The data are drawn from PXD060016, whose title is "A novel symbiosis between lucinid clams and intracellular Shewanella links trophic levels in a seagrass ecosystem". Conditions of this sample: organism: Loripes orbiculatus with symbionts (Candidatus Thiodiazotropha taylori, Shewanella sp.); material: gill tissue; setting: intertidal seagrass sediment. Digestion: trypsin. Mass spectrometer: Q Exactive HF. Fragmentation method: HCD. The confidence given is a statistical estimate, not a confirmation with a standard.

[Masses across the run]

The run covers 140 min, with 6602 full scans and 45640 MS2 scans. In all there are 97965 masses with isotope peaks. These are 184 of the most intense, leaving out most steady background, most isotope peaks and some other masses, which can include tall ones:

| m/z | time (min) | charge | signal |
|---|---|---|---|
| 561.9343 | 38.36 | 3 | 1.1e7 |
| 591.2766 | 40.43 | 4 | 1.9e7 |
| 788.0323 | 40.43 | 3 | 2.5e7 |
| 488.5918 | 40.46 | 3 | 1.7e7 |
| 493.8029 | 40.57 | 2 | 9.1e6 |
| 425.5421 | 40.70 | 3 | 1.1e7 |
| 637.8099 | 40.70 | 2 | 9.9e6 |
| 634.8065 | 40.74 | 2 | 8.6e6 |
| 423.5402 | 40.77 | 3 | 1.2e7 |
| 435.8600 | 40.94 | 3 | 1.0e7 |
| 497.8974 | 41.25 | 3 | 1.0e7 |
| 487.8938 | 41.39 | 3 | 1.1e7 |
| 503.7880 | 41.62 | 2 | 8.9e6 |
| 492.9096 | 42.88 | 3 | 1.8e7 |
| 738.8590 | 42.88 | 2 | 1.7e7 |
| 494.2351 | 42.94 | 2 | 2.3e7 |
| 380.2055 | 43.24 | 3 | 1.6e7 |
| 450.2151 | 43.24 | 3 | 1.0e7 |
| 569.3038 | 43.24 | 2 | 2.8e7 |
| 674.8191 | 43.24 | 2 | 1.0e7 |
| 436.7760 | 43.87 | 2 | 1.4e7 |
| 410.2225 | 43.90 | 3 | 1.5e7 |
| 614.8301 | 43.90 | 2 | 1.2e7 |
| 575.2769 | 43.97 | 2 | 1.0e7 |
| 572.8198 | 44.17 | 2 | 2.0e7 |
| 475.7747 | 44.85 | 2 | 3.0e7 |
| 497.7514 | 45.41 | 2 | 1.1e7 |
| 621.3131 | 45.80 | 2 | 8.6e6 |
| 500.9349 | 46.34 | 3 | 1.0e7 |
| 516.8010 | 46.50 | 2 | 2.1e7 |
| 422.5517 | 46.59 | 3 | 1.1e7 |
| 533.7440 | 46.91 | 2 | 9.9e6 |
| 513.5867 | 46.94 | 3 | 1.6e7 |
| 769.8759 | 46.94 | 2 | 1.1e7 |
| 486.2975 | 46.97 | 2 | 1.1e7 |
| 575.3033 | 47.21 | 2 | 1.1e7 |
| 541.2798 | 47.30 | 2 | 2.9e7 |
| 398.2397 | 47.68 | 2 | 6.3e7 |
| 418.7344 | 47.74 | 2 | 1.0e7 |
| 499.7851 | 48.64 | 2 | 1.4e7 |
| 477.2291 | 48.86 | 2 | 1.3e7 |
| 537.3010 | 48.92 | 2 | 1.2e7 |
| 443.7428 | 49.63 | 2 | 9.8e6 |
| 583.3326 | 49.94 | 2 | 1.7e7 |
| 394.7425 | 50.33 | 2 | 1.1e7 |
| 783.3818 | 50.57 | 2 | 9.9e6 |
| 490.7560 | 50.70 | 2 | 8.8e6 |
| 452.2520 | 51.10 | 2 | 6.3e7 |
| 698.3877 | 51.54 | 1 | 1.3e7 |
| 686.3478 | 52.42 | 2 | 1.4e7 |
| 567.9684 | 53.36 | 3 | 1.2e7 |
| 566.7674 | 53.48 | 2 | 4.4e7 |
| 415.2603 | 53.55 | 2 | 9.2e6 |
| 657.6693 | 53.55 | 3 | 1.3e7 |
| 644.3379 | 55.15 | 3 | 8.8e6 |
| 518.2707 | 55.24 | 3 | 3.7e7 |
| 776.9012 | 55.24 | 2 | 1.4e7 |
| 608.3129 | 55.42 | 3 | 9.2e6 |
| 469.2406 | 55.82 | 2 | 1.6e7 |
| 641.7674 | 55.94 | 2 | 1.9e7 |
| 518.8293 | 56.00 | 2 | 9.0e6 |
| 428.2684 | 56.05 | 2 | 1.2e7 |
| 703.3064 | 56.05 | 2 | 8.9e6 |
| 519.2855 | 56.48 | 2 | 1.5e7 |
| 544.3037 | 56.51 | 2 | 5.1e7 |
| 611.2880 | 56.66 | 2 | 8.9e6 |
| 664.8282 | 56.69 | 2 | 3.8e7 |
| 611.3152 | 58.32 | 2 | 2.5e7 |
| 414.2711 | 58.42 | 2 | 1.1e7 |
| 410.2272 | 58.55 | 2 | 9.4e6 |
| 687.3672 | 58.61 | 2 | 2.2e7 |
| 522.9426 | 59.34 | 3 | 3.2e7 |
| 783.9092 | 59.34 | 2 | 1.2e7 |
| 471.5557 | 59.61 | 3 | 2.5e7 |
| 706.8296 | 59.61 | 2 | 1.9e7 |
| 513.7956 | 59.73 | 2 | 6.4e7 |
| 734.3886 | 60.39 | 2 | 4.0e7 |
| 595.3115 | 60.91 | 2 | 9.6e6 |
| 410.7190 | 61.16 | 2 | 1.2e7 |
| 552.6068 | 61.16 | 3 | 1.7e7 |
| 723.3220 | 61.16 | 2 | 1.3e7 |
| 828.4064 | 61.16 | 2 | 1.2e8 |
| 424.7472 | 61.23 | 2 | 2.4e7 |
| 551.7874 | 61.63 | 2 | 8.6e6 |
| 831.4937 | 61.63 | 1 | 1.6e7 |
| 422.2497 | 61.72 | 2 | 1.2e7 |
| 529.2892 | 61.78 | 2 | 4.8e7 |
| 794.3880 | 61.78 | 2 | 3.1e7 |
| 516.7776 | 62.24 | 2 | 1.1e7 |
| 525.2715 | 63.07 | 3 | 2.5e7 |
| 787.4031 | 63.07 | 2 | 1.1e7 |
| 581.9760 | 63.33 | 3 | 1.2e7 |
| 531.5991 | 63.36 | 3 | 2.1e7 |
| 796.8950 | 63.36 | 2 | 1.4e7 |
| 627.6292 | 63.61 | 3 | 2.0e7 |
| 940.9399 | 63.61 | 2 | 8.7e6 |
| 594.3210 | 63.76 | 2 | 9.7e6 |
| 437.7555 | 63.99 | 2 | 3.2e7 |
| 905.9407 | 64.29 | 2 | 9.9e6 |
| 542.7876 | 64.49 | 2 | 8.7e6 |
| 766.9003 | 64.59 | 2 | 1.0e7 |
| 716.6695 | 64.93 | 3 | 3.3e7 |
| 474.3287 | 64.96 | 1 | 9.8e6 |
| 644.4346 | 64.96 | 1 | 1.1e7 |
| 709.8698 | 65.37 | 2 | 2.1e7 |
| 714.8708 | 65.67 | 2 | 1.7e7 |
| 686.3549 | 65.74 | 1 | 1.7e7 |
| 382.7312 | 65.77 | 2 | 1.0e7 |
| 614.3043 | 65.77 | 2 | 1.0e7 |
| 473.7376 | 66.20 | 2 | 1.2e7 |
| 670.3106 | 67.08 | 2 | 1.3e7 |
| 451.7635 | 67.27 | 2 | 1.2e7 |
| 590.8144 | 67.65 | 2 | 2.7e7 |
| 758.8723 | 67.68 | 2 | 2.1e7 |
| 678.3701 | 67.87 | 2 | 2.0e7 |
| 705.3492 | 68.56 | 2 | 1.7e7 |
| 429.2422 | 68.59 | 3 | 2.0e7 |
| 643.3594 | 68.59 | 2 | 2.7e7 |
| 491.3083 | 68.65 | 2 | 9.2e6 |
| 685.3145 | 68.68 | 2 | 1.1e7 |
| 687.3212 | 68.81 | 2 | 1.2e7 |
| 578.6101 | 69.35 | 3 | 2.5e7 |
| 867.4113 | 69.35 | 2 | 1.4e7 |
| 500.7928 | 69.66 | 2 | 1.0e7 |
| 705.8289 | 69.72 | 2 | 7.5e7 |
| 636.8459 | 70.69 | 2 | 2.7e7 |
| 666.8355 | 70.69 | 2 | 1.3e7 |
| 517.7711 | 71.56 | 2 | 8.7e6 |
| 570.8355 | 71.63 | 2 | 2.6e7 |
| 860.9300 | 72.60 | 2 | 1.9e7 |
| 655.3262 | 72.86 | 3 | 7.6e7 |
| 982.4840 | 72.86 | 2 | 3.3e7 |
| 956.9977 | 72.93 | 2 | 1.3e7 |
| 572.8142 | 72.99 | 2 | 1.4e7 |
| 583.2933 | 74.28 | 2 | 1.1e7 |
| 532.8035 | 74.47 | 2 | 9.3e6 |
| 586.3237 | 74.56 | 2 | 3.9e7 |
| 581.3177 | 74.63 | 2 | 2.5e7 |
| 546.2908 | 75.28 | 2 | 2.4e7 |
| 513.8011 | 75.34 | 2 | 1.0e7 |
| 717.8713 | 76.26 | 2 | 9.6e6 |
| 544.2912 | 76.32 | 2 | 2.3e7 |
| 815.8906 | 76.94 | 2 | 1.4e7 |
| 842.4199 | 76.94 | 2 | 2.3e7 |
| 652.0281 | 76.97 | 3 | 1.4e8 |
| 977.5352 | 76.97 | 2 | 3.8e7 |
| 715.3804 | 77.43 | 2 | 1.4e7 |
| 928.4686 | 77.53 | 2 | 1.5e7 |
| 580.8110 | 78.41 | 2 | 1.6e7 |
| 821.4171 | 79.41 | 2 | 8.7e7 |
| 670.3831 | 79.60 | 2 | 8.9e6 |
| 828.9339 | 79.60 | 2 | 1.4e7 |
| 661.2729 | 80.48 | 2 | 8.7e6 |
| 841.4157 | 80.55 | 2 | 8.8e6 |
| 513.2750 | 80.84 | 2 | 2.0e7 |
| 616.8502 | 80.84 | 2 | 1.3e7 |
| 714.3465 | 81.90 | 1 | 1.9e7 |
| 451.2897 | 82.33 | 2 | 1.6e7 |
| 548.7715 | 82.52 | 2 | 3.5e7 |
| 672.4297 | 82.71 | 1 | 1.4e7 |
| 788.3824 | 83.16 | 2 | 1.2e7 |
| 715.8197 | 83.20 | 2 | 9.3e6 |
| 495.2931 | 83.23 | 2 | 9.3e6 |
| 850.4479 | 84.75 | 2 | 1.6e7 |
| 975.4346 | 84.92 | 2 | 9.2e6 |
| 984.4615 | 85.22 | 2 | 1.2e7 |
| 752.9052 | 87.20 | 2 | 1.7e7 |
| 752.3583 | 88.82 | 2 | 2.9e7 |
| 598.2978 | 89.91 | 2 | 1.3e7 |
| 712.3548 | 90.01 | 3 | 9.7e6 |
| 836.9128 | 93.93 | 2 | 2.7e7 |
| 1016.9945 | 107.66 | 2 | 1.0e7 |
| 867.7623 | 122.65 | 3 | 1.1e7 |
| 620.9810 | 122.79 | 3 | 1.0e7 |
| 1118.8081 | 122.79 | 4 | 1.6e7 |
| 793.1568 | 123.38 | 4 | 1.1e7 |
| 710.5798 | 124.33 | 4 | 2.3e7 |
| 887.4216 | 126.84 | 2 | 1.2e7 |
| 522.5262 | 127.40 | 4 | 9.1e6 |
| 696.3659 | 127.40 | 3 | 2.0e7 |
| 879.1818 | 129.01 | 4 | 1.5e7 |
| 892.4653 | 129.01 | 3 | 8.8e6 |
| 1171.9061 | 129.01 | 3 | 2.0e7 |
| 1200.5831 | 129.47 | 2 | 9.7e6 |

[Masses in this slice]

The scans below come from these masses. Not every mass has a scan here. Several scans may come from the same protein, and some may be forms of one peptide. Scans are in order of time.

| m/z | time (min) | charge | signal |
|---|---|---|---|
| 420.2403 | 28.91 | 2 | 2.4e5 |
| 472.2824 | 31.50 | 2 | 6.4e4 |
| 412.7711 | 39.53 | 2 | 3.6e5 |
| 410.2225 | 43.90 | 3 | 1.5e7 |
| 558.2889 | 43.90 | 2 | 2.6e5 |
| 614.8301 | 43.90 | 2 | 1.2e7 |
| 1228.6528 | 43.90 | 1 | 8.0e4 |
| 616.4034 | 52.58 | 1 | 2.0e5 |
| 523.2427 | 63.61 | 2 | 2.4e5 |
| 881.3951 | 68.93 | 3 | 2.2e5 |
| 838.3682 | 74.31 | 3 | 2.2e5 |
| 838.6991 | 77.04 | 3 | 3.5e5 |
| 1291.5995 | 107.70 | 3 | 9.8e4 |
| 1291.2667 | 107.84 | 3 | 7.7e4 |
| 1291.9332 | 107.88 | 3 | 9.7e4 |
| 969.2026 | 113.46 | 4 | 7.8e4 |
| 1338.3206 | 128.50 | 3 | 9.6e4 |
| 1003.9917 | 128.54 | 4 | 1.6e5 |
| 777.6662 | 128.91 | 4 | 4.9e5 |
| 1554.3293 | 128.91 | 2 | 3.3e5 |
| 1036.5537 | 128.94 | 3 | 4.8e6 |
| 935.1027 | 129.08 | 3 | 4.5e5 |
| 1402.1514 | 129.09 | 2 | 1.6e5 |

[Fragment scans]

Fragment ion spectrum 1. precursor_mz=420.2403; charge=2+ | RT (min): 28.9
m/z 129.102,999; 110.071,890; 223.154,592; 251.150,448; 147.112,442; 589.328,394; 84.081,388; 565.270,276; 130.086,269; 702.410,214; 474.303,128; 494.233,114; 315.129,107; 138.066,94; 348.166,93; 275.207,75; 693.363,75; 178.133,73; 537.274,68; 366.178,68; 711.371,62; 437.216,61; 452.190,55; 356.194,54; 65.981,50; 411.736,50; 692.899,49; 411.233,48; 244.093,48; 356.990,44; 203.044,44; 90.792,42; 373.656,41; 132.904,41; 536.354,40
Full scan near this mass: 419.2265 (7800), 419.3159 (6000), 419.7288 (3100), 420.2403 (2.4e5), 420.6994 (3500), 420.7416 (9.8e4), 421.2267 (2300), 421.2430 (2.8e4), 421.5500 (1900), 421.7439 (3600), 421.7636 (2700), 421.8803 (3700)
Ion assignments:
y1	147.112
y2	275.207
y5	474.303
y6	589.328
y7	702.410
b2	251.150
b3	366.178
b4	437.216
b5	494.233
b6	565.270
b7	693.363
y1-H2O	129.102
y1-NH3	130.086
b3-H2O	348.166
a2	223.154
a6	537.274
parent-H2O++	411.233
internal DAG	244.093
internal DAGA	315.129
immonium K-NH3	84.081
immonium H	110.071
parent-H2O++ M+1	411.736
Match: HIDAGAKK (fairly high, 90%); alternatively HLDAGAKK (very low, 5%)
I/L variants: identical fragment masses.

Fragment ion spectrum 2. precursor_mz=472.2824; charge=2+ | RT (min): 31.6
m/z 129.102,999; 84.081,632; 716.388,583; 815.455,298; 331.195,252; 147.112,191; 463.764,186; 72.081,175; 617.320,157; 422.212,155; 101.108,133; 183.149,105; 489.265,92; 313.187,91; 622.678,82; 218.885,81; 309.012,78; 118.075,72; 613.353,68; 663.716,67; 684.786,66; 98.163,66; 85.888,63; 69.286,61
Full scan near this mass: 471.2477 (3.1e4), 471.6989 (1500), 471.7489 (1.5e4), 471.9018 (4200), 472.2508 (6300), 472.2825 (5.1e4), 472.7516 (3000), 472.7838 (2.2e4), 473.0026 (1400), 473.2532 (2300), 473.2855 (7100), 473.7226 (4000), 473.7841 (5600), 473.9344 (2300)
Ion assignments:
y1	147.112
y3	331.195
y5	489.265
y6	617.320
y7	716.388
y8	815.455
y1-H2O	129.102
y3-H2O	313.187
a1	101.108
parent-NH3++	463.764
immonium V	72.081
immonium K-NH3	84.081
Match: KVVQSAPSK (high, 99%)

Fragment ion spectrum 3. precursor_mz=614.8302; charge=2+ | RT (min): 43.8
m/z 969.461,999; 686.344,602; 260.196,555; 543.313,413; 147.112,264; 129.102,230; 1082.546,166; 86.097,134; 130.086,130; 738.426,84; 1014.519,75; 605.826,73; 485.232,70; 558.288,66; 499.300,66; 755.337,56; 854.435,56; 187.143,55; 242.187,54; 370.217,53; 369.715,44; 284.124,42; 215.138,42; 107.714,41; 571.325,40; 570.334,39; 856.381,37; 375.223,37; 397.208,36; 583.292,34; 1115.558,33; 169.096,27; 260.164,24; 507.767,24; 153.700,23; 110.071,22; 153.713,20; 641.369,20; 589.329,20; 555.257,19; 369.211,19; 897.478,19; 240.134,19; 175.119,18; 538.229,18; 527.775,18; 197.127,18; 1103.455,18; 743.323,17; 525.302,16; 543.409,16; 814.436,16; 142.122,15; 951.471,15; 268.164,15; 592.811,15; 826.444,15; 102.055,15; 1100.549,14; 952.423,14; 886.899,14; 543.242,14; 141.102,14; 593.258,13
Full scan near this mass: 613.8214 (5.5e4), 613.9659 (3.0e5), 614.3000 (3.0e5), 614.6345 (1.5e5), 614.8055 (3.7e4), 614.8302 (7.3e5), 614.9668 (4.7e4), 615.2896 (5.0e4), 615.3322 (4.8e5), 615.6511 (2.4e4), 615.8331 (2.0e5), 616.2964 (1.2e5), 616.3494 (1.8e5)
Ion assignments:
y1	147.112
y2	260.196
y3	375.223
y5	543.313
y7	814.436
y9	1014.519
y9++	507.767
y10	1115.558
y10++	558.288
b2	215.138
b6	686.344
b8	854.435
b9	969.461
b9++	485.232
b10	1082.546
y1-H2O	129.102
y1-NH3	130.086
y2-H2O	242.187
y5-H2O	525.302
b2-H2O	197.127
b3-H2O	268.164
b4-H2O	397.208
a2	187.143
a8	826.444
parent-H2O++	605.826
internal PA-CO	141.102
internal PA	169.096
internal DPA	284.124
immonium L/I	86.097
immonium E	102.055
Match: LTAERDPADLK (high, 99%)

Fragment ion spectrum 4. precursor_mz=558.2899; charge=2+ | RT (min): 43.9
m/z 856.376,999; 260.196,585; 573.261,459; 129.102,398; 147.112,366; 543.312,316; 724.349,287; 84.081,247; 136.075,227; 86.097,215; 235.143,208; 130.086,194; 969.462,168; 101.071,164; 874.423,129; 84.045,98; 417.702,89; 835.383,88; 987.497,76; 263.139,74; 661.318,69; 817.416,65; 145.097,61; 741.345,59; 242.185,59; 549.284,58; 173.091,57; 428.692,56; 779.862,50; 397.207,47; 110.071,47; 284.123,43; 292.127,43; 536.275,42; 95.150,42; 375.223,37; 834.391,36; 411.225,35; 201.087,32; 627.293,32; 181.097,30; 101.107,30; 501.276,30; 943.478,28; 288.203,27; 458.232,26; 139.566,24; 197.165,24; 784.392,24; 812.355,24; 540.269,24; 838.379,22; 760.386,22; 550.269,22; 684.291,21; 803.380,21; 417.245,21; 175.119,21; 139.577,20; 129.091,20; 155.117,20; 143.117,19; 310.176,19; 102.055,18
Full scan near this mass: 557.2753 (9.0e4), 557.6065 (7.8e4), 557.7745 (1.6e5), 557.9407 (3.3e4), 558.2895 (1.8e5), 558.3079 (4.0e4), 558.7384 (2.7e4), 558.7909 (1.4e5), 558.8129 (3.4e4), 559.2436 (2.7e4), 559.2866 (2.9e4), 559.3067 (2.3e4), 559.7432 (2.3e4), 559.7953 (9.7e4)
Against scan 3, the neutral mass is about 113.08 Da lighter. The two peak together, so the shorter may have broken off the longer in the ion source. The peaks in common include that scan's y1, y2, y3 and y5. Moved by the same mass, divided by the ion's charge: scan 3's b6 to 573.261 (b5 here), b8 to 741.345 (b7 here), b9 to 856.376 (b8 here), b9++ to 428.692 (b8++ here), b10 to 969.462 (b9 here).
Ion assignments:
y1	147.112
y2	260.196
y3	375.223
y5	543.312
y8	943.478
b2	173.091
b4	458.232
b5	573.261
b7	741.345
b8	856.376
b8++	428.692
b9	969.462
y1-H2O	129.102
y1-NH3	130.086
y2-H2O	242.185
b3-H2O	284.123
a2	145.097
parent-H2O++	549.284
internal AE	201.087
internal PADL	397.207
immonium E-H2O	84.045
immonium K-NH3	84.081
immonium L/I	86.097
immonium K	101.107
immonium E	102.055
Match: TAERDPADLK (high, 99%)

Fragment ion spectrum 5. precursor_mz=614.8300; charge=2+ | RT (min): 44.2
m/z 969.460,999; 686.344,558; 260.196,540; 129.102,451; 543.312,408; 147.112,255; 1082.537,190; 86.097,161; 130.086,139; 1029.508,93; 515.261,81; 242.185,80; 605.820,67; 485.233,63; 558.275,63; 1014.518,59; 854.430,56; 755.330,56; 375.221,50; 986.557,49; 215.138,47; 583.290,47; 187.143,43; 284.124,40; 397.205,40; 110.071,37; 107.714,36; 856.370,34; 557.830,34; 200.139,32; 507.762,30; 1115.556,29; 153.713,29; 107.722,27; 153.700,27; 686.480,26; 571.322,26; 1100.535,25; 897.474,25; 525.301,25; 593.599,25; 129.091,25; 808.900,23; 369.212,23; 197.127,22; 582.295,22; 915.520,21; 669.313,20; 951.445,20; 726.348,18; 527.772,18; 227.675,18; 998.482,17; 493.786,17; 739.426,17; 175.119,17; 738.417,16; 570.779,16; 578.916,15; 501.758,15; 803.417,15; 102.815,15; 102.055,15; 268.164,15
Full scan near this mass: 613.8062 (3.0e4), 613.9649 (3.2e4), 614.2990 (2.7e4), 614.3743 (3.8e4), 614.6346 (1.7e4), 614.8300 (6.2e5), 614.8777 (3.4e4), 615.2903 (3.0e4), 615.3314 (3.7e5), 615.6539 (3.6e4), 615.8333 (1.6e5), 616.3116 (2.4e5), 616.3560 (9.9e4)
The same precursor as scan 3 and at about the same time. Shared peaks include scan 3's b10, y1, y2, y3, y5, y9, y9++ and y10.
Ion assignments:
y1	147.112
y2	260.196
y3	375.221
y5	543.312
y9	1014.518
y9++	507.762
y10	1115.556
b2	215.138
b5	571.322
b6	686.344
b8	854.430
b9	969.460
b9++	485.233
b10	1082.537
y1-H2O	129.102
y1-NH3	130.086
y2-H2O	242.185
y5-H2O	525.301
b2-H2O	197.127
b3-H2O	268.164
b4-H2O	397.205
b6-NH3	669.313
b9-H2O	951.445
a2	187.143
parent-H2O++	605.820
internal DPA	284.124
immonium L/I	86.097
immonium E	102.055
Match: LTAERDPADLK (high, 99%)

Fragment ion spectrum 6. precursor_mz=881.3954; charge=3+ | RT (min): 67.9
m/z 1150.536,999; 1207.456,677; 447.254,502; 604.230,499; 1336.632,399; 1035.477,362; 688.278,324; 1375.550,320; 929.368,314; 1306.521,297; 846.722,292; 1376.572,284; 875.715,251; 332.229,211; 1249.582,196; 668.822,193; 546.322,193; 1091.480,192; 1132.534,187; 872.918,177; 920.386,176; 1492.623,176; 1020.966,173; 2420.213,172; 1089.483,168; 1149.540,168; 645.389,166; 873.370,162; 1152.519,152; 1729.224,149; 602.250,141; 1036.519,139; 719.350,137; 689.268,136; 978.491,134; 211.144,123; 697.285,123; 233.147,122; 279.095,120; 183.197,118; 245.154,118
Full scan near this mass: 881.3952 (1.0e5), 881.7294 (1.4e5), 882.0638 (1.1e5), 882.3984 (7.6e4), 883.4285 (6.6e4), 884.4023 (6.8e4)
Ion assignments:
y3	332.229
y4	447.254
y5	546.322
y6	645.389
y9	978.491
y11	1150.536
y13	1336.632
y13++	668.822
y20++	1020.966
y21++	1089.483
b2	279.095
b5	602.250
b8	920.386
b11	1207.456
b11++	604.230
b12	1306.521
b13++	697.285
b14	1492.623
y11-H2O	1132.534
b13-H2O	1375.550
b13-H2O++	688.278
parent-NH3+++	875.715
Match: YDSVHGNFDGDVSVDGSDMVVN[Deamidated]GKK (fairly high, 85%); alternatively anything else (very low, 15%)

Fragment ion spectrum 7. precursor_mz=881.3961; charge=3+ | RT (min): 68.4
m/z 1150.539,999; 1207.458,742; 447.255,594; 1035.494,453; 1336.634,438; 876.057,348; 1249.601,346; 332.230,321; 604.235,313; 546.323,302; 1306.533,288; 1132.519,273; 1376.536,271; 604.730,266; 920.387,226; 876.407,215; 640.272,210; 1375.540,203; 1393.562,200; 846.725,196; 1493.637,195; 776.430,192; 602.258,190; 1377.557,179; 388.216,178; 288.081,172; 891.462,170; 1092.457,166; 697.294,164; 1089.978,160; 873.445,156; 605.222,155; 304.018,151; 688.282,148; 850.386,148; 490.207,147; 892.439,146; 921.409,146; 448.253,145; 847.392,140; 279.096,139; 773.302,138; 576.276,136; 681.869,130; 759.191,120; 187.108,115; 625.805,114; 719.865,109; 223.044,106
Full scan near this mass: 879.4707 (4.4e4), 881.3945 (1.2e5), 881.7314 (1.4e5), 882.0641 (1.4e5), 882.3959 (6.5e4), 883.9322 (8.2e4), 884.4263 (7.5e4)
The same neutral mass and time as scan 6, whose b11++, b12, b13++, y3, y4, y5, y11 and y13 recur. So this is probably the same peptide, though this scan can't settle it alone.
Ion assignments: none
Match: no peptide assigned

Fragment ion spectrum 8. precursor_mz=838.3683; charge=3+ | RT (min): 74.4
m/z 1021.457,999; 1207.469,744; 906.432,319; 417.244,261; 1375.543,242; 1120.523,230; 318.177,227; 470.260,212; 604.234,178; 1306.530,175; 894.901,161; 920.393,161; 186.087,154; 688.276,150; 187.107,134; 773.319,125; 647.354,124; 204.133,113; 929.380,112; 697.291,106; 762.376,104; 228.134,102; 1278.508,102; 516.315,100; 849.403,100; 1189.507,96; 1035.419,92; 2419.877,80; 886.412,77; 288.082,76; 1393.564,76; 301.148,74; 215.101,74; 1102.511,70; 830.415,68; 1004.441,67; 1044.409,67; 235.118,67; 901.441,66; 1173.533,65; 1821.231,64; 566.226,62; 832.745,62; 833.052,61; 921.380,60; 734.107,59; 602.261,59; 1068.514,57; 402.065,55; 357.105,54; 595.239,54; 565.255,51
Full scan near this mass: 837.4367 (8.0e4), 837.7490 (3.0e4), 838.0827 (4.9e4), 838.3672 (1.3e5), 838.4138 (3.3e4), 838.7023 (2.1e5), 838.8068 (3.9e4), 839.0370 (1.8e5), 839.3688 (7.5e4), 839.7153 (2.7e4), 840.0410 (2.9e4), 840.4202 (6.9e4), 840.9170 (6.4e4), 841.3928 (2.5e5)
Against scan 6, this peptide measures about 129.08 Da lighter. Shared peaks include scan 6's b5, b8, b11, b11++, b12 and b13++. Moved by the same mass: scan 6's y4 to 318.177 (y3 here), y5 to 417.244 (y4 here), y6 to 516.315 (y5 here), y9 to 849.403 (y8 here), y11 to 1021.457 (y10 here).
Ion assignments:
y2	204.133
y3	318.177
y4	417.244
y5	516.315
y6	647.354
y7	762.376
y8	849.403
y9	906.432
y10	1021.457
y11	1120.523
b5	602.261
b7	773.319
b8	920.393
b9	1035.419
b11	1207.469
b11++	604.234
b12	1306.530
b13	1393.564
b13++	697.291
y2-NH3	187.107
y3-NH3	301.148
y10-NH3	1004.441
y11-H2O	1102.511
b11-H2O++	595.239
b13-H2O	1375.543
b13-H2O++	688.276
internal DV	215.101
internal DGD	288.082
Match: YDSVHGNFDGDVSVDGSDMVVNGK (high, 99%)

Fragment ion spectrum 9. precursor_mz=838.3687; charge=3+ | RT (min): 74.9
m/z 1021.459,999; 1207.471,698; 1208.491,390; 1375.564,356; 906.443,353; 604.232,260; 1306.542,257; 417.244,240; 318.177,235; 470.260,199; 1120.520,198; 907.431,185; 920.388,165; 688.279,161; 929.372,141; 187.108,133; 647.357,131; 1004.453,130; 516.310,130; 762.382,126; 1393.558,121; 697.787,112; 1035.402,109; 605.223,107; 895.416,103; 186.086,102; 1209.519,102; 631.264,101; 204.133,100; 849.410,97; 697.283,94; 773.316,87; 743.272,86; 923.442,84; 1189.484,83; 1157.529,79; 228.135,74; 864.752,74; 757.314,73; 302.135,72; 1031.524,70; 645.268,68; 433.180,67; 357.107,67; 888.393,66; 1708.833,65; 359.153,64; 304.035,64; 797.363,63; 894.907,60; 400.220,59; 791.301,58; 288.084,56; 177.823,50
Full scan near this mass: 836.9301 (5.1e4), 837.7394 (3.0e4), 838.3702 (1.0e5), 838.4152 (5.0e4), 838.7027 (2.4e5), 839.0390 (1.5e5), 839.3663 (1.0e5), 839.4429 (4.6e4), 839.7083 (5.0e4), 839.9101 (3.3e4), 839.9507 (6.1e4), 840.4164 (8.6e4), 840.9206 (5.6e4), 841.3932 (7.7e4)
Same precursor as scan 8. Recurring here: that scan's y4, y5, y6, y7, y8, y9, y10 and y11.
Ion assignments:
y2	204.133
y3	318.177
y4	417.244
y5	516.310
y6	647.357
y7	762.382
y8	849.410
y9	906.443
y10	1021.459
y11	1120.520
y16++	797.363
b7	773.316
b8	920.388
b9	1035.402
b11	1207.471
b11++	604.232
b12	1306.542
b13	1393.558
b13++	697.283
y2-NH3	187.108
y4-NH3	400.220
y10-NH3	1004.453
b12-NH3++	645.268
b13-H2O	1375.564
b13-H2O++	688.279
internal DGD	288.084
internal DSV	302.135
internal GDVS	359.153
b13++ M+1	697.787
Match: YDSVHGNFDGDVSVDGSDMVVNGK (high, 99%)

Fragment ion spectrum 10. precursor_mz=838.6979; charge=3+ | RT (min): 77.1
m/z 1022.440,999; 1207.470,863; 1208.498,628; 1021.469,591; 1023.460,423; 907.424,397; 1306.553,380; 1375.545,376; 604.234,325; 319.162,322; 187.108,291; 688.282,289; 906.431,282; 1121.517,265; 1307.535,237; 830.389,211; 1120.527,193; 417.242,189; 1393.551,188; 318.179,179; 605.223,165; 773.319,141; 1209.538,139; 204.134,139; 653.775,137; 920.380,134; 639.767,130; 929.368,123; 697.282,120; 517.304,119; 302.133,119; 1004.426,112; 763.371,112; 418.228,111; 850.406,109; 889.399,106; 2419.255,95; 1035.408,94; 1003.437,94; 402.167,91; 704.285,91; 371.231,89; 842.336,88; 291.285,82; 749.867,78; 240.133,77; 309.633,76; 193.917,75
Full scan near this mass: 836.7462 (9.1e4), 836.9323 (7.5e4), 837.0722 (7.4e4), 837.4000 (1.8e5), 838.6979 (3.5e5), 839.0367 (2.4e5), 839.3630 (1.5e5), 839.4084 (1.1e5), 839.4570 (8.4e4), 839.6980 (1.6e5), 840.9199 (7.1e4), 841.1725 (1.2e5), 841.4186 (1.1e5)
Against scan 9, the neutral mass is about 0.99 Da heavier. The peaks in common include that scan's b8, b9, b11, b11++, b12, b13, b13++ and y2. Shifted by that mass: that scan's y3 to 319.162, y4 to 418.228, y5 to 517.304, y7 to 763.371, y8 to 850.406.
Ion assignments:
y2	204.134
y3	319.162
y4	418.228
y5	517.304
y7	763.371
y8	850.406
y9	907.424
y10	1022.440
y11	1121.517
b7	773.319
b8	920.380
b9	1035.408
b11	1207.470
b11++	604.234
b12	1306.553
b12++	653.775
b13	1393.551
b13++	697.282
y2-NH3	187.108
y3-NH3	302.133
y9-H2O	889.399
y10-H2O	1004.426
b13-H2O	1375.545
b13-H2O++	688.282
Match: YDSVHGNFDGDVSVDGSDMVVN[Deamidated]GK (high, 98%)

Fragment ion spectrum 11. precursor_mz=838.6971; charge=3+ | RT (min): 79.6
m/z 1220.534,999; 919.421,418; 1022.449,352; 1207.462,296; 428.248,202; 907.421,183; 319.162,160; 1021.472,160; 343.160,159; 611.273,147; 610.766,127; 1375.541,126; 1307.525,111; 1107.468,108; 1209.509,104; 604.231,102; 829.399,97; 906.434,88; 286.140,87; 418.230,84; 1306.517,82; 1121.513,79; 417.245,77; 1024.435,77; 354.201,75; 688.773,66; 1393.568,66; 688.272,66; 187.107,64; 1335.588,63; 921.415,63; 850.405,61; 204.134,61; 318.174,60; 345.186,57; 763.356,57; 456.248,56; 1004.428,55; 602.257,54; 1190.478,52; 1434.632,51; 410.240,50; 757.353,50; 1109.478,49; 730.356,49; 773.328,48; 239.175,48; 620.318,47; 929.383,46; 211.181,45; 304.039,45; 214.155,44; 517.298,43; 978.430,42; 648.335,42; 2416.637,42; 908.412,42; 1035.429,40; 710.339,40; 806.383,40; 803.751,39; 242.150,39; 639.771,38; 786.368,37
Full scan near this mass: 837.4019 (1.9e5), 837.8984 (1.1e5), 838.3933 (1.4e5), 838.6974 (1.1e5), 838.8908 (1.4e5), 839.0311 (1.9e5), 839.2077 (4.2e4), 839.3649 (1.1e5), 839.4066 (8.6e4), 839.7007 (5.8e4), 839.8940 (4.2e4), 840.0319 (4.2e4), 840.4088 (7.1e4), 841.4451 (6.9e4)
Same precursor as scan 10, but 3 min later. The peaks in common include scan 10's y3, y4, y5, y7, y8, y9, y10 and y11.
Ion assignments:
y2	204.134
y3	319.162
y4	418.230
y5	517.298
y6	648.335
y7	763.356
y8	850.405
y9	907.421
y10	1022.449
y11	1121.513
b5	602.257
b7	773.328
b9	1035.429
b11	1207.462
b11++	604.231
b12	1306.517
b13	1393.568
y2-NH3	187.107
y10-H2O	1004.428
y22-H2O++	1109.478
b13-H2O	1375.541
b13-H2O++	688.272
b13-NH3++	688.773
b12 M+1	1307.525
Match: YDSVHGNFDGDVSVDGSDMVVN[Deamidated]GK (high, 98%)

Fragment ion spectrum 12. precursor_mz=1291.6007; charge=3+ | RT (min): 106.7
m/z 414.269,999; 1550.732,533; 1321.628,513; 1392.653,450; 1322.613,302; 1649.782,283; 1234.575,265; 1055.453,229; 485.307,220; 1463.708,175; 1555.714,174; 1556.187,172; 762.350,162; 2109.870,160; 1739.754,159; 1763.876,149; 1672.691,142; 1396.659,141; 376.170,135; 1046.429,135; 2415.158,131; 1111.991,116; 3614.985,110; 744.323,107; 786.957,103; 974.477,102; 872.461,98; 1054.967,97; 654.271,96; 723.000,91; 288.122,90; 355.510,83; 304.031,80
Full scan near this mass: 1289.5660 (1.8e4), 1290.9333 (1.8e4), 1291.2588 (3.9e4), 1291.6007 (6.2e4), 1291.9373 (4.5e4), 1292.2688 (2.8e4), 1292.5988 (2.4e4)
Ion assignments:
y4	414.269
y5	485.307
y8	872.461
y11	1234.575
y12	1321.628
y13	1392.653
y14	1463.708
y15	1550.732
y16	1649.782
y29++	1555.714
b3	288.122
b7	762.350
b19	2109.870
b19++	1055.453
b20++	1111.991
b19-H2O++	1046.429
internal PMF	376.170
Match: DATPMFVYGVNHNEYN[Deamidated]GQAIVSAASC[Carbamidomethyl]TTNC[Carbamidomethyl]LAPVAK at M+1 (low, 45%); alternatively DATPMFVYGVNHN[Deamidated]EYNGQAIVSAASC[Carbamidomethyl]TTNC[Carbamidomethyl]LAPVAK at M+1 (very low, 25%); alternatively DATPMFVYGVN[Deamidated]HNEYNGQAIVSAASC[Carbamidomethyl]TTNC[Carbamidomethyl]LAPVAK at M+1 (very low, 20%)

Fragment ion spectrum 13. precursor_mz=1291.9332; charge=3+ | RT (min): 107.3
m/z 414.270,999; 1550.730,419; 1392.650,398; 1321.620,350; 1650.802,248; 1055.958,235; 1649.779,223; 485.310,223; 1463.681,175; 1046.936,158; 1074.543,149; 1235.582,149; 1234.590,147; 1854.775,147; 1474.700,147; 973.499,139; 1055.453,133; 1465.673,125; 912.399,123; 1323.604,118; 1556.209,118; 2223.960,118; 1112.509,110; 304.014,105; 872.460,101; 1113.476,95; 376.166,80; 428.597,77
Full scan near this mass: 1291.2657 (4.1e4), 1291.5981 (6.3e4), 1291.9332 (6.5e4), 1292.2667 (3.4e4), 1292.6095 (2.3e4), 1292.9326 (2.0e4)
Ion assignments:
y4	414.270
y5	485.310
y8	872.460
y9	973.499
y10	1074.543
y11	1234.590
y12	1321.620
y13	1392.650
y14	1463.681
y15	1550.730
y16	1649.779
b16	1854.775
b19++	1055.958
b20	2223.960
b20++	1112.509
b19-H2O++	1046.936
Match: DATPM[Oxidation]FVYGVNHNDYNGQAIVSAASC[Carbamidomethyl]TTNC[Carbamidomethyl]LAPVAK at M+1 (low, 45%); alternatively DATPMFVYGVNH[Oxidation]NDYNGQAIVSAASC[Carbamidomethyl]TTNC[Carbamidomethyl]LAPVAK at M+1 (low, 40%); alternatively anything else (very low, 15%)
Positional isomers that this scan does not fully resolve.

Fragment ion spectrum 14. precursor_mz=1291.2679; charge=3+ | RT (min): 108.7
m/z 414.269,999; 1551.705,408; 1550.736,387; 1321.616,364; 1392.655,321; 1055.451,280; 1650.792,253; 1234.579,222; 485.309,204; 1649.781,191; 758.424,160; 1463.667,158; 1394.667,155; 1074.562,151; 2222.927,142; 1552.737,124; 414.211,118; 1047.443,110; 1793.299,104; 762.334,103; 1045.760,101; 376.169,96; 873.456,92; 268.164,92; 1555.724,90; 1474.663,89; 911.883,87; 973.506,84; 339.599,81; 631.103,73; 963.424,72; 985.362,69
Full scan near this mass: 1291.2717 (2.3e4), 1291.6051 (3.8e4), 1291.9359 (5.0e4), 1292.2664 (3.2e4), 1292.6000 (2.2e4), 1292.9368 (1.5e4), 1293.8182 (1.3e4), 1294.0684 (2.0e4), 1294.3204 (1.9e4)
Ion assignments:
y4	414.269
y5	485.309
y7	758.424
y9	973.506
y10	1074.562
y11	1234.579
y12	1321.616
y13	1392.655
y15	1550.736
y16	1649.781
y29++	1555.724
b19++	1055.451
internal APV	268.164
internal PMF	376.169
y16 M+1	1650.792
Match: DATPMFVYGVNHNEYN[Deamidated]GQAIVSAASC[Carbamidomethyl]TTNC[Carbamidomethyl]LAPVAK (low, 60%); alternatively DATPMFVYGVNHN[Deamidated]EYNGQAIVSAASC[Carbamidomethyl]TTNC[Carbamidomethyl]LAPVAK (very low, 15%); alternatively DATPMFVYGVN[Deamidated]HNEYNGQAIVSAASC[Carbamidomethyl]TTNC[Carbamidomethyl]LAPVAK (very low, 10%); alternatively anything else (very low, 15%)

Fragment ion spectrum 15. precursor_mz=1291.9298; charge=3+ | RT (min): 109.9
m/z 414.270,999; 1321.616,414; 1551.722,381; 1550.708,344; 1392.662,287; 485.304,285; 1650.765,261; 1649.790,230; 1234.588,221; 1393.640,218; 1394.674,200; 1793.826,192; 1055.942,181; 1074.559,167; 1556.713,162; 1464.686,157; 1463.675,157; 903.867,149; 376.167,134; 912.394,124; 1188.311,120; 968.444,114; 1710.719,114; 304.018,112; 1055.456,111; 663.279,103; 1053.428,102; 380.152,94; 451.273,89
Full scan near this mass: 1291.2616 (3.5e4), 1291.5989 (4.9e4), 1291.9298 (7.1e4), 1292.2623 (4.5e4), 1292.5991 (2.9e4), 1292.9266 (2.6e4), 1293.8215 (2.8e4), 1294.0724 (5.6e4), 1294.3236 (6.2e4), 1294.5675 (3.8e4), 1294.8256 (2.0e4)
Ion assignments:
y4	414.270
y5	485.304
y10	1074.559
y11	1234.588
y12	1321.616
y13	1392.662
y14	1463.675
y15	1550.708
y16	1649.790
b19++	1055.942
y14 M+1	1464.686
y15 M+1	1551.722
Match: DATPM[Oxidation]FVYGVNHNDYNGQAIVSAASC[Carbamidomethyl]TTNC[Carbamidomethyl]LAPVAK at M+1 (low, 55%); alternatively DATPMFVYGVNH[Oxidation]NDYNGQAIVSAASC[Carbamidomethyl]TTNC[Carbamidomethyl]LAPVAK at M+1 (very low, 20%); alternatively DATPM[Oxidation]FVYGVNHNDYN[Deamidated]GQAIVSAASC[Carbamidomethyl]TTNC[Carbamidomethyl]LAPVAK (very low, 10%); alternatively anything else (very low, 15%)

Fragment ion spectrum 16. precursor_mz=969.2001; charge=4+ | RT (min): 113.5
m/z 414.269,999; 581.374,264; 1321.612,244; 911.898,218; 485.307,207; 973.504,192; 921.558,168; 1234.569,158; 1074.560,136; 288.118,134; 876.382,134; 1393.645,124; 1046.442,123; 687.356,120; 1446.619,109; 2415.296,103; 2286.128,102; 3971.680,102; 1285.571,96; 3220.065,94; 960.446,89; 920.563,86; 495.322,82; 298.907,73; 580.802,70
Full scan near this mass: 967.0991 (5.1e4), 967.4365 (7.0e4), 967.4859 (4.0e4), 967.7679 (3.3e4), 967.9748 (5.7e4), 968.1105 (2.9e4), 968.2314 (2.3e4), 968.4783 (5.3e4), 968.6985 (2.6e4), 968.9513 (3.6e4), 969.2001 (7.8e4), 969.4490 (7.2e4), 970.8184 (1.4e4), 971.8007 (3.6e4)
Ion assignments:
y4	414.269
y5	485.307
y9	973.504
y10	1074.560
y11	1234.569
y12	1321.612
b3	288.118
y6-NH3	581.374
Match: DATPM[Oxidation]FVYGVNHNDYNGQAIVSAASC[Carbamidomethyl]TTNC[Carbamidomethyl]LAPVAK at M+1 (low, 40%); alternatively DATPM[Oxidation]FVYGVNHNDYN[Deamidated]GQAIVSAASC[Carbamidomethyl]TTNC[Carbamidomethyl]LAPVAK (very low, 10%); alternatively anything else (low, 50%)
The extra dalton could be deamidation or an isotope peak.

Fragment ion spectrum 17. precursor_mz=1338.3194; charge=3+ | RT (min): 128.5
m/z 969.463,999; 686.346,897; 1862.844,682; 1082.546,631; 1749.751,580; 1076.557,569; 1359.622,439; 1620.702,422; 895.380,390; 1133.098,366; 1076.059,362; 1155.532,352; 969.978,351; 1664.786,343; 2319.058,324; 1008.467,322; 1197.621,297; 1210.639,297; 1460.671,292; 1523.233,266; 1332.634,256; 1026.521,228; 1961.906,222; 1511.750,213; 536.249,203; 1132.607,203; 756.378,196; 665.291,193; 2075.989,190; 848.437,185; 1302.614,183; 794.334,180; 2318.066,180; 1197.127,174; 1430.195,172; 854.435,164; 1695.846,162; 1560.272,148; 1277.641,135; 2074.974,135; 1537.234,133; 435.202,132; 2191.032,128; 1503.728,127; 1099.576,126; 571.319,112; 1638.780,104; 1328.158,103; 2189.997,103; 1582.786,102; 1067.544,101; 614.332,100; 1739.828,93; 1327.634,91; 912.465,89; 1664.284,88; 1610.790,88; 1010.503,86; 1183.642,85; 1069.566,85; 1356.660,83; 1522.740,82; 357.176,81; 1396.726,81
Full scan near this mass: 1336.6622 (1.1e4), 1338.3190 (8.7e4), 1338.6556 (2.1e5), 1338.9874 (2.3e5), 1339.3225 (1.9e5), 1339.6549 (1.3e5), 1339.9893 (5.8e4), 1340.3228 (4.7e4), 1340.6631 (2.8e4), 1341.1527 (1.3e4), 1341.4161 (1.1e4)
Relative to scan 3, this peptide measures about 2784.29 Da heavier. Shared peaks include scan 3's b6, b8, b9 and b10.
Ion assignments:
y3	435.202
y4	536.249
y5	665.291
y6	794.334
y7	895.380
y8	1008.467
y9	1155.532
y10	1302.614
y11	1359.622
y12	1460.671
y13	1620.702
y14	1749.751
y15	1862.844
y16	1961.906
y17	2074.974
y18	2189.997
y20	2318.066
y26++	1522.740
y29++	1664.284
b5	571.319
b6	686.346
b8	854.435
b9	969.463
b10	1082.546
b11	1210.639
b12	1396.726
b13	1511.750
b13++	756.378
b14	1582.786
b15++	848.437
b17++	912.465
b18++	969.978
b19++	1026.521
b20++	1076.059
b21++	1132.607
b22++	1197.127
b20-NH3++	1067.544
parent-NH3+++	1332.634
internal DAIG	357.176
b20++ M+1	1076.557
b22++ M+1	1197.621
y26++ M+1	1523.233
y17 M+1	2075.989
y20 M+1	2319.058
Match: LTAERDPADLKWDAIGADLVIEC[Carbamidomethyl]TGFFLTEETC[Carbamidomethyl]QK (high, 99%)

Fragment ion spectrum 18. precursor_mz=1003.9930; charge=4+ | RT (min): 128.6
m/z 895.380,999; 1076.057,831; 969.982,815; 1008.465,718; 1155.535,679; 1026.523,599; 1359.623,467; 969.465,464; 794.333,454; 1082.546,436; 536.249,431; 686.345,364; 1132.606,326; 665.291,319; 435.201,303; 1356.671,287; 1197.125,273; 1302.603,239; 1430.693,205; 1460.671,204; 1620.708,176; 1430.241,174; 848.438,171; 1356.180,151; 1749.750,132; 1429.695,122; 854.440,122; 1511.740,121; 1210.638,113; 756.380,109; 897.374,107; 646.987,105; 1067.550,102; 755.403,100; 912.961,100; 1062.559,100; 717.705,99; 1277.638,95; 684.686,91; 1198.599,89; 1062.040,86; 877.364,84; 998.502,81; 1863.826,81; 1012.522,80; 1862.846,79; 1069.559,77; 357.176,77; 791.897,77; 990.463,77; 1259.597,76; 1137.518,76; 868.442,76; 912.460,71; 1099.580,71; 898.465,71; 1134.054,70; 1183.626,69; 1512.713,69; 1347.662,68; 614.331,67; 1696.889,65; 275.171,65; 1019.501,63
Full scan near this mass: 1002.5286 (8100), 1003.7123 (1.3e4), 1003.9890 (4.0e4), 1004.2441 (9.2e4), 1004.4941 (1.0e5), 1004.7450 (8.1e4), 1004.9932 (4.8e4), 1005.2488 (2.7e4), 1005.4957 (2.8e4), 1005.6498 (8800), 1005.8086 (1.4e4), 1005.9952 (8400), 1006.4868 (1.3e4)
The same neutral mass as scan 17, at another charge and at about the same time. Shared peaks include that scan's y8, y9, y10, y11, y12, y13, y14 and y15.
Ion assignments:
y2	275.171
y3	435.201
y4	536.249
y5	665.291
y6	794.333
y7	895.380
y8	1008.465
y9	1155.535
y10	1302.603
y11	1359.623
y12	1460.671
y13	1620.708
y14	1749.750
y15	1862.846
b6	686.345
b8	854.440
b9	969.465
b10	1082.546
b11	1210.638
b13	1511.740
b13++	756.380
b14++	791.897
b15++	848.438
b17++	912.460
b18++	969.982
b18+++	646.987
b19++	1026.523
b19+++	684.686
b20++	1076.057
b20+++	717.705
b21++	1132.606
b21+++	755.403
b22++	1197.125
b25++	1356.180
b26++	1429.695
y7-H2O	877.364
y8-H2O	990.463
y9-H2O	1137.518
b16-NH3++	868.442
b20-NH3++	1067.550
b25-NH3++	1347.662
internal DAIG	357.176
b17++ M+1	912.961
b25++ M+1	1356.671
Match: LTAERDPADLKWDAIGADLVIEC[Carbamidomethyl]TGFFLTEETC[Carbamidomethyl]QK (high, 99%)

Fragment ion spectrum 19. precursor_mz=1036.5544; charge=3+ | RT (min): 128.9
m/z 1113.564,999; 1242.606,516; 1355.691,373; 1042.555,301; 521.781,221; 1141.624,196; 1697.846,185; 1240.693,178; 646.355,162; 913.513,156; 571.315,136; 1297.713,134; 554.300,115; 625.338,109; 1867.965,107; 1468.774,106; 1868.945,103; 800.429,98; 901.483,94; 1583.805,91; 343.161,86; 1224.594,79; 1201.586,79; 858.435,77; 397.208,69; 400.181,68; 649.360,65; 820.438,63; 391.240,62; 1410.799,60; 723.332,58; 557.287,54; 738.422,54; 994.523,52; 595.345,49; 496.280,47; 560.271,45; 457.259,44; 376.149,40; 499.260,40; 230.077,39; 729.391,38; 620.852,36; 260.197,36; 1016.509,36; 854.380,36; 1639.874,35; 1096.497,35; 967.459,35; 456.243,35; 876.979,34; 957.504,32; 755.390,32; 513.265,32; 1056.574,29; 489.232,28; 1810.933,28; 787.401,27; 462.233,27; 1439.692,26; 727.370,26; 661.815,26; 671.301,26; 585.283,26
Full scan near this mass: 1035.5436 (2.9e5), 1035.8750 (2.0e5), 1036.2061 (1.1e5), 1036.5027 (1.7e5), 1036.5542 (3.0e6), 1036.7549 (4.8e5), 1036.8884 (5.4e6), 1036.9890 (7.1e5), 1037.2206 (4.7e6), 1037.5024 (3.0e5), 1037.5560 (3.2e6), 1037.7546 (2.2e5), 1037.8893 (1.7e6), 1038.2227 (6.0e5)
Ion assignments:
y2	260.197
y3	391.240
y4	554.300
y5	625.338
y6	738.422
y7	901.483
y8	1016.509
y9	1113.564
y9++	557.287
y10	1242.606
y11	1355.691
y12	1468.774
y13	1583.805
y14	1697.846
y15	1810.933
y16	1867.965
b6	646.355
b8	800.429
b9	913.513
b9++	457.259
b10	1042.555
b10++	521.781
b11	1141.624
b11++	571.315
b12	1240.693
b12++	620.852
b13	1297.713
b13++	649.360
b14	1410.799
b16	1639.874
b16++	820.438
b17++	876.979
y10-H2O	1224.594
b10-NH3++	513.265
internal ND	230.077
internal IND	343.161
internal PDY	376.149
internal PGIE	397.208
internal GIND	400.181
internal INDL	456.243
internal AKDF	462.233
internal PDYL	489.232
internal PGIEV	496.280
internal PDYLA	560.271
internal PGIEVV	595.345
internal PDYLAY	723.332
Match: AIAKDFPGIEVVGINDLLEPDYLAYMLK (high, 99%)

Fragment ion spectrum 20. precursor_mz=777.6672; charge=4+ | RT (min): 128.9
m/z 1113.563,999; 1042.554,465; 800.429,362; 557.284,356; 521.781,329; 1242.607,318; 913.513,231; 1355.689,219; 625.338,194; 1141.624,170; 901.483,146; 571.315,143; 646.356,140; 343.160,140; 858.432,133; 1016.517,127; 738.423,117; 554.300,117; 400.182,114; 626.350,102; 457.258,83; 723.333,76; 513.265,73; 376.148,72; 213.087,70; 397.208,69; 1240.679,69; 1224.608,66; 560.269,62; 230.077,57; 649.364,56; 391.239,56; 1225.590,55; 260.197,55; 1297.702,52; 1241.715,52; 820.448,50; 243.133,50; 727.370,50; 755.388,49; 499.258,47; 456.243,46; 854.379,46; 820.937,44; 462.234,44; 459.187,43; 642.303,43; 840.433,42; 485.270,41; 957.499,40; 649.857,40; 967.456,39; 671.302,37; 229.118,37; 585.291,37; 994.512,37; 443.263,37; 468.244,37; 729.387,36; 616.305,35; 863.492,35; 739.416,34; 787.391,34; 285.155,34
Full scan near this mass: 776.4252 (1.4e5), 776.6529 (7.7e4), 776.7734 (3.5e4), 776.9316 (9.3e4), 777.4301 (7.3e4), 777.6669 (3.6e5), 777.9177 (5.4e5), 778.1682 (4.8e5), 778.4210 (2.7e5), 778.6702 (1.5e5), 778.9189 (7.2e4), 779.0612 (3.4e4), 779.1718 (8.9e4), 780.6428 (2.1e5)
The same neutral mass as scan 19, in a different charge state and at about the same time. The peaks in common include that scan's y5, y6, y7, y8, y9, y9++, y10 and y11.
Ion assignments:
y2	260.197
y3	391.239
y4	554.300
y5	625.338
y6	738.423
y7	901.483
y8	1016.517
y9	1113.563
y9++	557.284
y10	1242.607
y11	1355.689
b6	646.356
b8	800.429
b9	913.513
b9++	457.258
b10	1042.554
b10++	521.781
b11	1141.624
b11++	571.315
b13++	649.364
y10-NH3	1225.590
b10-NH3++	513.265
internal PD	213.087
internal EV	229.118
internal ND	230.077
internal IE	243.133
internal GIN	285.155
internal IND	343.160
internal PDY	376.148
internal PGIE	397.208
internal GIND	400.182
internal INDL	456.243
internal AKDF	462.234
internal PDYLA	560.269
internal PDYLAY	723.333
Match: AIAKDFPGIEVVGINDLLEPDYLAYMLK (high, 99%)

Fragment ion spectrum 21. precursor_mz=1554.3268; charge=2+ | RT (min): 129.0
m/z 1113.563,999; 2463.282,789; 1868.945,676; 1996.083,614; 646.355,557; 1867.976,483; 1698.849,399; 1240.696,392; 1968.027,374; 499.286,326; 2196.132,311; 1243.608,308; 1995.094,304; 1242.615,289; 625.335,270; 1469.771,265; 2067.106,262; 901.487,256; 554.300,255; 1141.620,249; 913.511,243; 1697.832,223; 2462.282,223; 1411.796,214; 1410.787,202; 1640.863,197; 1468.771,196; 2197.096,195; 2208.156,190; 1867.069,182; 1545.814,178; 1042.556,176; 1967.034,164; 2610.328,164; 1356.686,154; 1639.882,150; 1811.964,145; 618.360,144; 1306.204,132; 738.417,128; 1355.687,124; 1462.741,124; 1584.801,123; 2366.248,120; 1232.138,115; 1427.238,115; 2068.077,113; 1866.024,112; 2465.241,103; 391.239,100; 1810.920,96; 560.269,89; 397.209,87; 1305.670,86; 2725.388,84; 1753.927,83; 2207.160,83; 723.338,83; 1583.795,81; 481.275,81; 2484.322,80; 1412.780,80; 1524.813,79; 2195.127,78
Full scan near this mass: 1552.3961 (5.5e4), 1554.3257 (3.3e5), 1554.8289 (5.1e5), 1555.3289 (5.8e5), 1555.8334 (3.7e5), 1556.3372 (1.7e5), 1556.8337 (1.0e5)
Same neutral mass as scan 20, in a different charge state and at about the same time. Shared peaks include scan 20's y3, y4, y5, y6, y7, y9, y10 and y11.
Ion assignments:
y3	391.239
y4	554.300
y5	625.335
y6	738.417
y7	901.487
y9	1113.563
y10	1242.615
y11	1355.687
y12	1468.771
y13	1583.795
y14	1697.832
y15	1810.920
y16	1867.976
y17	1967.034
y19	2195.127
y22	2462.282
b5	499.286
b6	646.355
b9	913.511
b10	1042.556
b11	1141.620
b12	1240.696
b14	1410.787
b15	1524.813
b16	1639.882
b18	1866.024
b19	1995.094
b21	2207.160
b5-H2O	481.275
a6	618.360
parent-NH3++	1545.814
internal PGIE	397.209
internal PDYLA	560.269
internal PDYLAY	723.338
y11 M+1	1356.686
b14 M+1	1411.796
y12 M+1	1469.771
y13 M+1	1584.801
y14 M+1	1698.849
y17 M+1	1968.027
b19 M+1	1996.083
b21 M+1	2208.156
Match: AIAKDFPGIEVVGINDLLEPDYLAYMLK (high, 99%)

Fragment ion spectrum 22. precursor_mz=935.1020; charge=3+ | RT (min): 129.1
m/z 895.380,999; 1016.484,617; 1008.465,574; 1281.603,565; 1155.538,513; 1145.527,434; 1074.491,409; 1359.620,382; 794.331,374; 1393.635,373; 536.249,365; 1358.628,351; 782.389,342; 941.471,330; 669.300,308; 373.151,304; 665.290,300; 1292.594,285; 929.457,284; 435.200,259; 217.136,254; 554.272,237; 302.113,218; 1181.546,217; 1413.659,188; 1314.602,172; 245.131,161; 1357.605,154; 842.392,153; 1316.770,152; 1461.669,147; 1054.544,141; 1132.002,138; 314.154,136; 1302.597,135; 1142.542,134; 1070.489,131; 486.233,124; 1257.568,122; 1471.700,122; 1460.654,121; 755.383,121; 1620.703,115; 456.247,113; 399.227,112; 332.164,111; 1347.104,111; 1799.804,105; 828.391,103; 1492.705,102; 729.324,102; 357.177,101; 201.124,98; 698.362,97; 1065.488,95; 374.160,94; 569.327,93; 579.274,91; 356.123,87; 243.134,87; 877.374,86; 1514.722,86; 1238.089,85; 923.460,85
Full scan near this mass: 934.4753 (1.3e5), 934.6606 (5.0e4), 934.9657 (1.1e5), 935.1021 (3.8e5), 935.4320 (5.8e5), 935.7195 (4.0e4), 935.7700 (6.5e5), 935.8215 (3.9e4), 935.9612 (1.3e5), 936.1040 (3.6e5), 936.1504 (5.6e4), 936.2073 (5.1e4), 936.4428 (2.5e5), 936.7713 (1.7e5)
Compared with scan 17, this peptide measures about 1209.65 Da lighter. Recurring here: scan 17's y6, y7, y8, y9, y10, y11, y12 and y13.
Ion assignments:
y3	435.200
y4	536.249
y5	665.290
y6	794.331
y7	895.380
y8	1008.465
y9	1155.538
y10	1302.597
y11	1359.620
y12	1460.654
y13	1620.703
b2	302.113
b3	373.151
b4	486.233
b7	729.324
b8	842.392
b9	941.471
b10	1054.544
y7-H2O	877.374
b9-H2O	923.460
internal IE	243.134
internal DAIG	357.177
y12 M+1	1461.669
Match: WDAIGADLVIEC[Carbamidomethyl]TGFFLTEETC[Carbamidomethyl]QK (high, 99%)

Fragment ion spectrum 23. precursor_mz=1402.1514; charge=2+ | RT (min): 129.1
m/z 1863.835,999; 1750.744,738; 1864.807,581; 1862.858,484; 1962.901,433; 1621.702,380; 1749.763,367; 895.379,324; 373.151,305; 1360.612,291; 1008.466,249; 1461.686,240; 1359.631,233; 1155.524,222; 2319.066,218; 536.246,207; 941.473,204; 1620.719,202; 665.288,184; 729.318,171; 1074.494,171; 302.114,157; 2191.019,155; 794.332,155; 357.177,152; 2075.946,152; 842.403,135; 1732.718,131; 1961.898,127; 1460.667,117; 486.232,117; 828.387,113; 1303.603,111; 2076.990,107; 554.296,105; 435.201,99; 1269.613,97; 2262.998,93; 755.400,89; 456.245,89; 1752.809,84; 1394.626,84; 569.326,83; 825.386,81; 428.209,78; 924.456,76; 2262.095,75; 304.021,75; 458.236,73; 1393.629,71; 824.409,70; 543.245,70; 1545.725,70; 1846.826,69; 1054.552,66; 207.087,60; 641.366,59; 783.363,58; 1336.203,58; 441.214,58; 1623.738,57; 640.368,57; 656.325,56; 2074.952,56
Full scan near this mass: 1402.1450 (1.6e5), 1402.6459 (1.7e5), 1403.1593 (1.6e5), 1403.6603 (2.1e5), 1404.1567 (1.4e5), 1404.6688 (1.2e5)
The same neutral mass as scan 22, in a different charge state and at about the same time. Recurring here: that scan's y5, y6, y7, y8, y9, y11, y12 and y13.
Ion assignments:
y3	435.201
y4	536.246
y5	665.288
y6	794.332
y7	895.379
y8	1008.466
y9	1155.524
y11	1359.631
y12	1460.667
y13	1620.719
y14	1749.763
y15	1862.858
y16	1961.898
y17	2074.952
b2	302.114
b3	373.151
b4	486.232
b7	729.318
b8	842.403
b9	941.473
b10	1054.552
y14-NH3	1732.718
a4	458.236
parent-NH3++	1393.629
internal DAIG	357.177
Match: WDAIGADLVIEC[Carbamidomethyl]TGFFLTEETC[Carbamidomethyl]QK (high, 99%)

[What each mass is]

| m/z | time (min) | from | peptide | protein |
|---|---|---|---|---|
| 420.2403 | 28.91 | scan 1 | HIDAGAKK | gap |
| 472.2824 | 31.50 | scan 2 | KVVQSAPSK | gap |
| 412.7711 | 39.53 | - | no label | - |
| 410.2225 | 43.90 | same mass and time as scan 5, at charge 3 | LTAERDPADLK | gap |
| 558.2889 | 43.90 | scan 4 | TAERDPADLK | gap |
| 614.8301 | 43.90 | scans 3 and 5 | LTAERDPADLK | gap |
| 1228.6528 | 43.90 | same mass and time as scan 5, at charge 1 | LTAERDPADLK | gap |
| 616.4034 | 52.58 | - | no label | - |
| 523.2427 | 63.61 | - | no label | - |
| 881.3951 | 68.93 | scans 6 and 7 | YDSVHGNFDGDVSVDGSDMVVN[Deamidated]GKK | gap |
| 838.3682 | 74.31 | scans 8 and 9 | YDSVHGNFDGDVSVDGSDMVVNGK | gap |
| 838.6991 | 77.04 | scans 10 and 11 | YDSVHGNFDGDVSVDGSDMVVN[Deamidated]GK | gap |
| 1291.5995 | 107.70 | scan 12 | DATPMFVYGVNHNEYN[Deamidated]GQAIVSAASC[Carbamidomethyl]TTNC[Carbamidomethyl]LAPVAK at M+1 (uncertain) | gap |
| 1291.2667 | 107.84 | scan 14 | DATPMFVYGVNHNEYN[Deamidated]GQAIVSAASC[Carbamidomethyl]TTNC[Carbamidomethyl]LAPVAK (uncertain) | gap |
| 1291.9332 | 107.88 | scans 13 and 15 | DATPM[Oxidation]FVYGVNHNDYNGQAIVSAASC[Carbamidomethyl]TTNC[Carbamidomethyl]LAPVAK at M+1 (modification uncertain) | a variant or close relative of gap |
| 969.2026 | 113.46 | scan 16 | DATPM[Oxidation]FVYGVNHNDYNGQAIVSAASC[Carbamidomethyl]TTNC[Carbamidomethyl]LAPVAK at M+1 (only a guess) | a variant or close relative of gap, if the peptide is right |
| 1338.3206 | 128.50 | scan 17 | LTAERDPADLKWDAIGADLVIEC[Carbamidomethyl]TGFFLTEETC[Carbamidomethyl]QK | gap |
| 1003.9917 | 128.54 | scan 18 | LTAERDPADLKWDAIGADLVIEC[Carbamidomethyl]TGFFLTEETC[Carbamidomethyl]QK | gap |
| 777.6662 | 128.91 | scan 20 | AIAKDFPGIEVVGINDLLEPDYLAYMLK | gap |
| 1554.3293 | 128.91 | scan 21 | AIAKDFPGIEVVGINDLLEPDYLAYMLK | gap |
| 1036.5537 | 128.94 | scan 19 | AIAKDFPGIEVVGINDLLEPDYLAYMLK | gap |
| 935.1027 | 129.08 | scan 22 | WDAIGADLVIEC[Carbamidomethyl]TGFFLTEETC[Carbamidomethyl]QK | gap |
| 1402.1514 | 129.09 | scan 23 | WDAIGADLVIEC[Carbamidomethyl]TGFFLTEETC[Carbamidomethyl]QK | gap |

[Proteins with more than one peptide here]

- Scans 1, 2, 3, 4, 5, 6, 8, 9, 10, 11, 12, 13, 14, 15, 17, 18, 19, 20, 21, 22 and 23: 11 peptides of Glyceraldehyde-3-phosphate dehydrogenase (gap, A0A9E4N6D2, Candidatus Thiodiazotropha) or of its close relatives. Scan 16 may belong here too.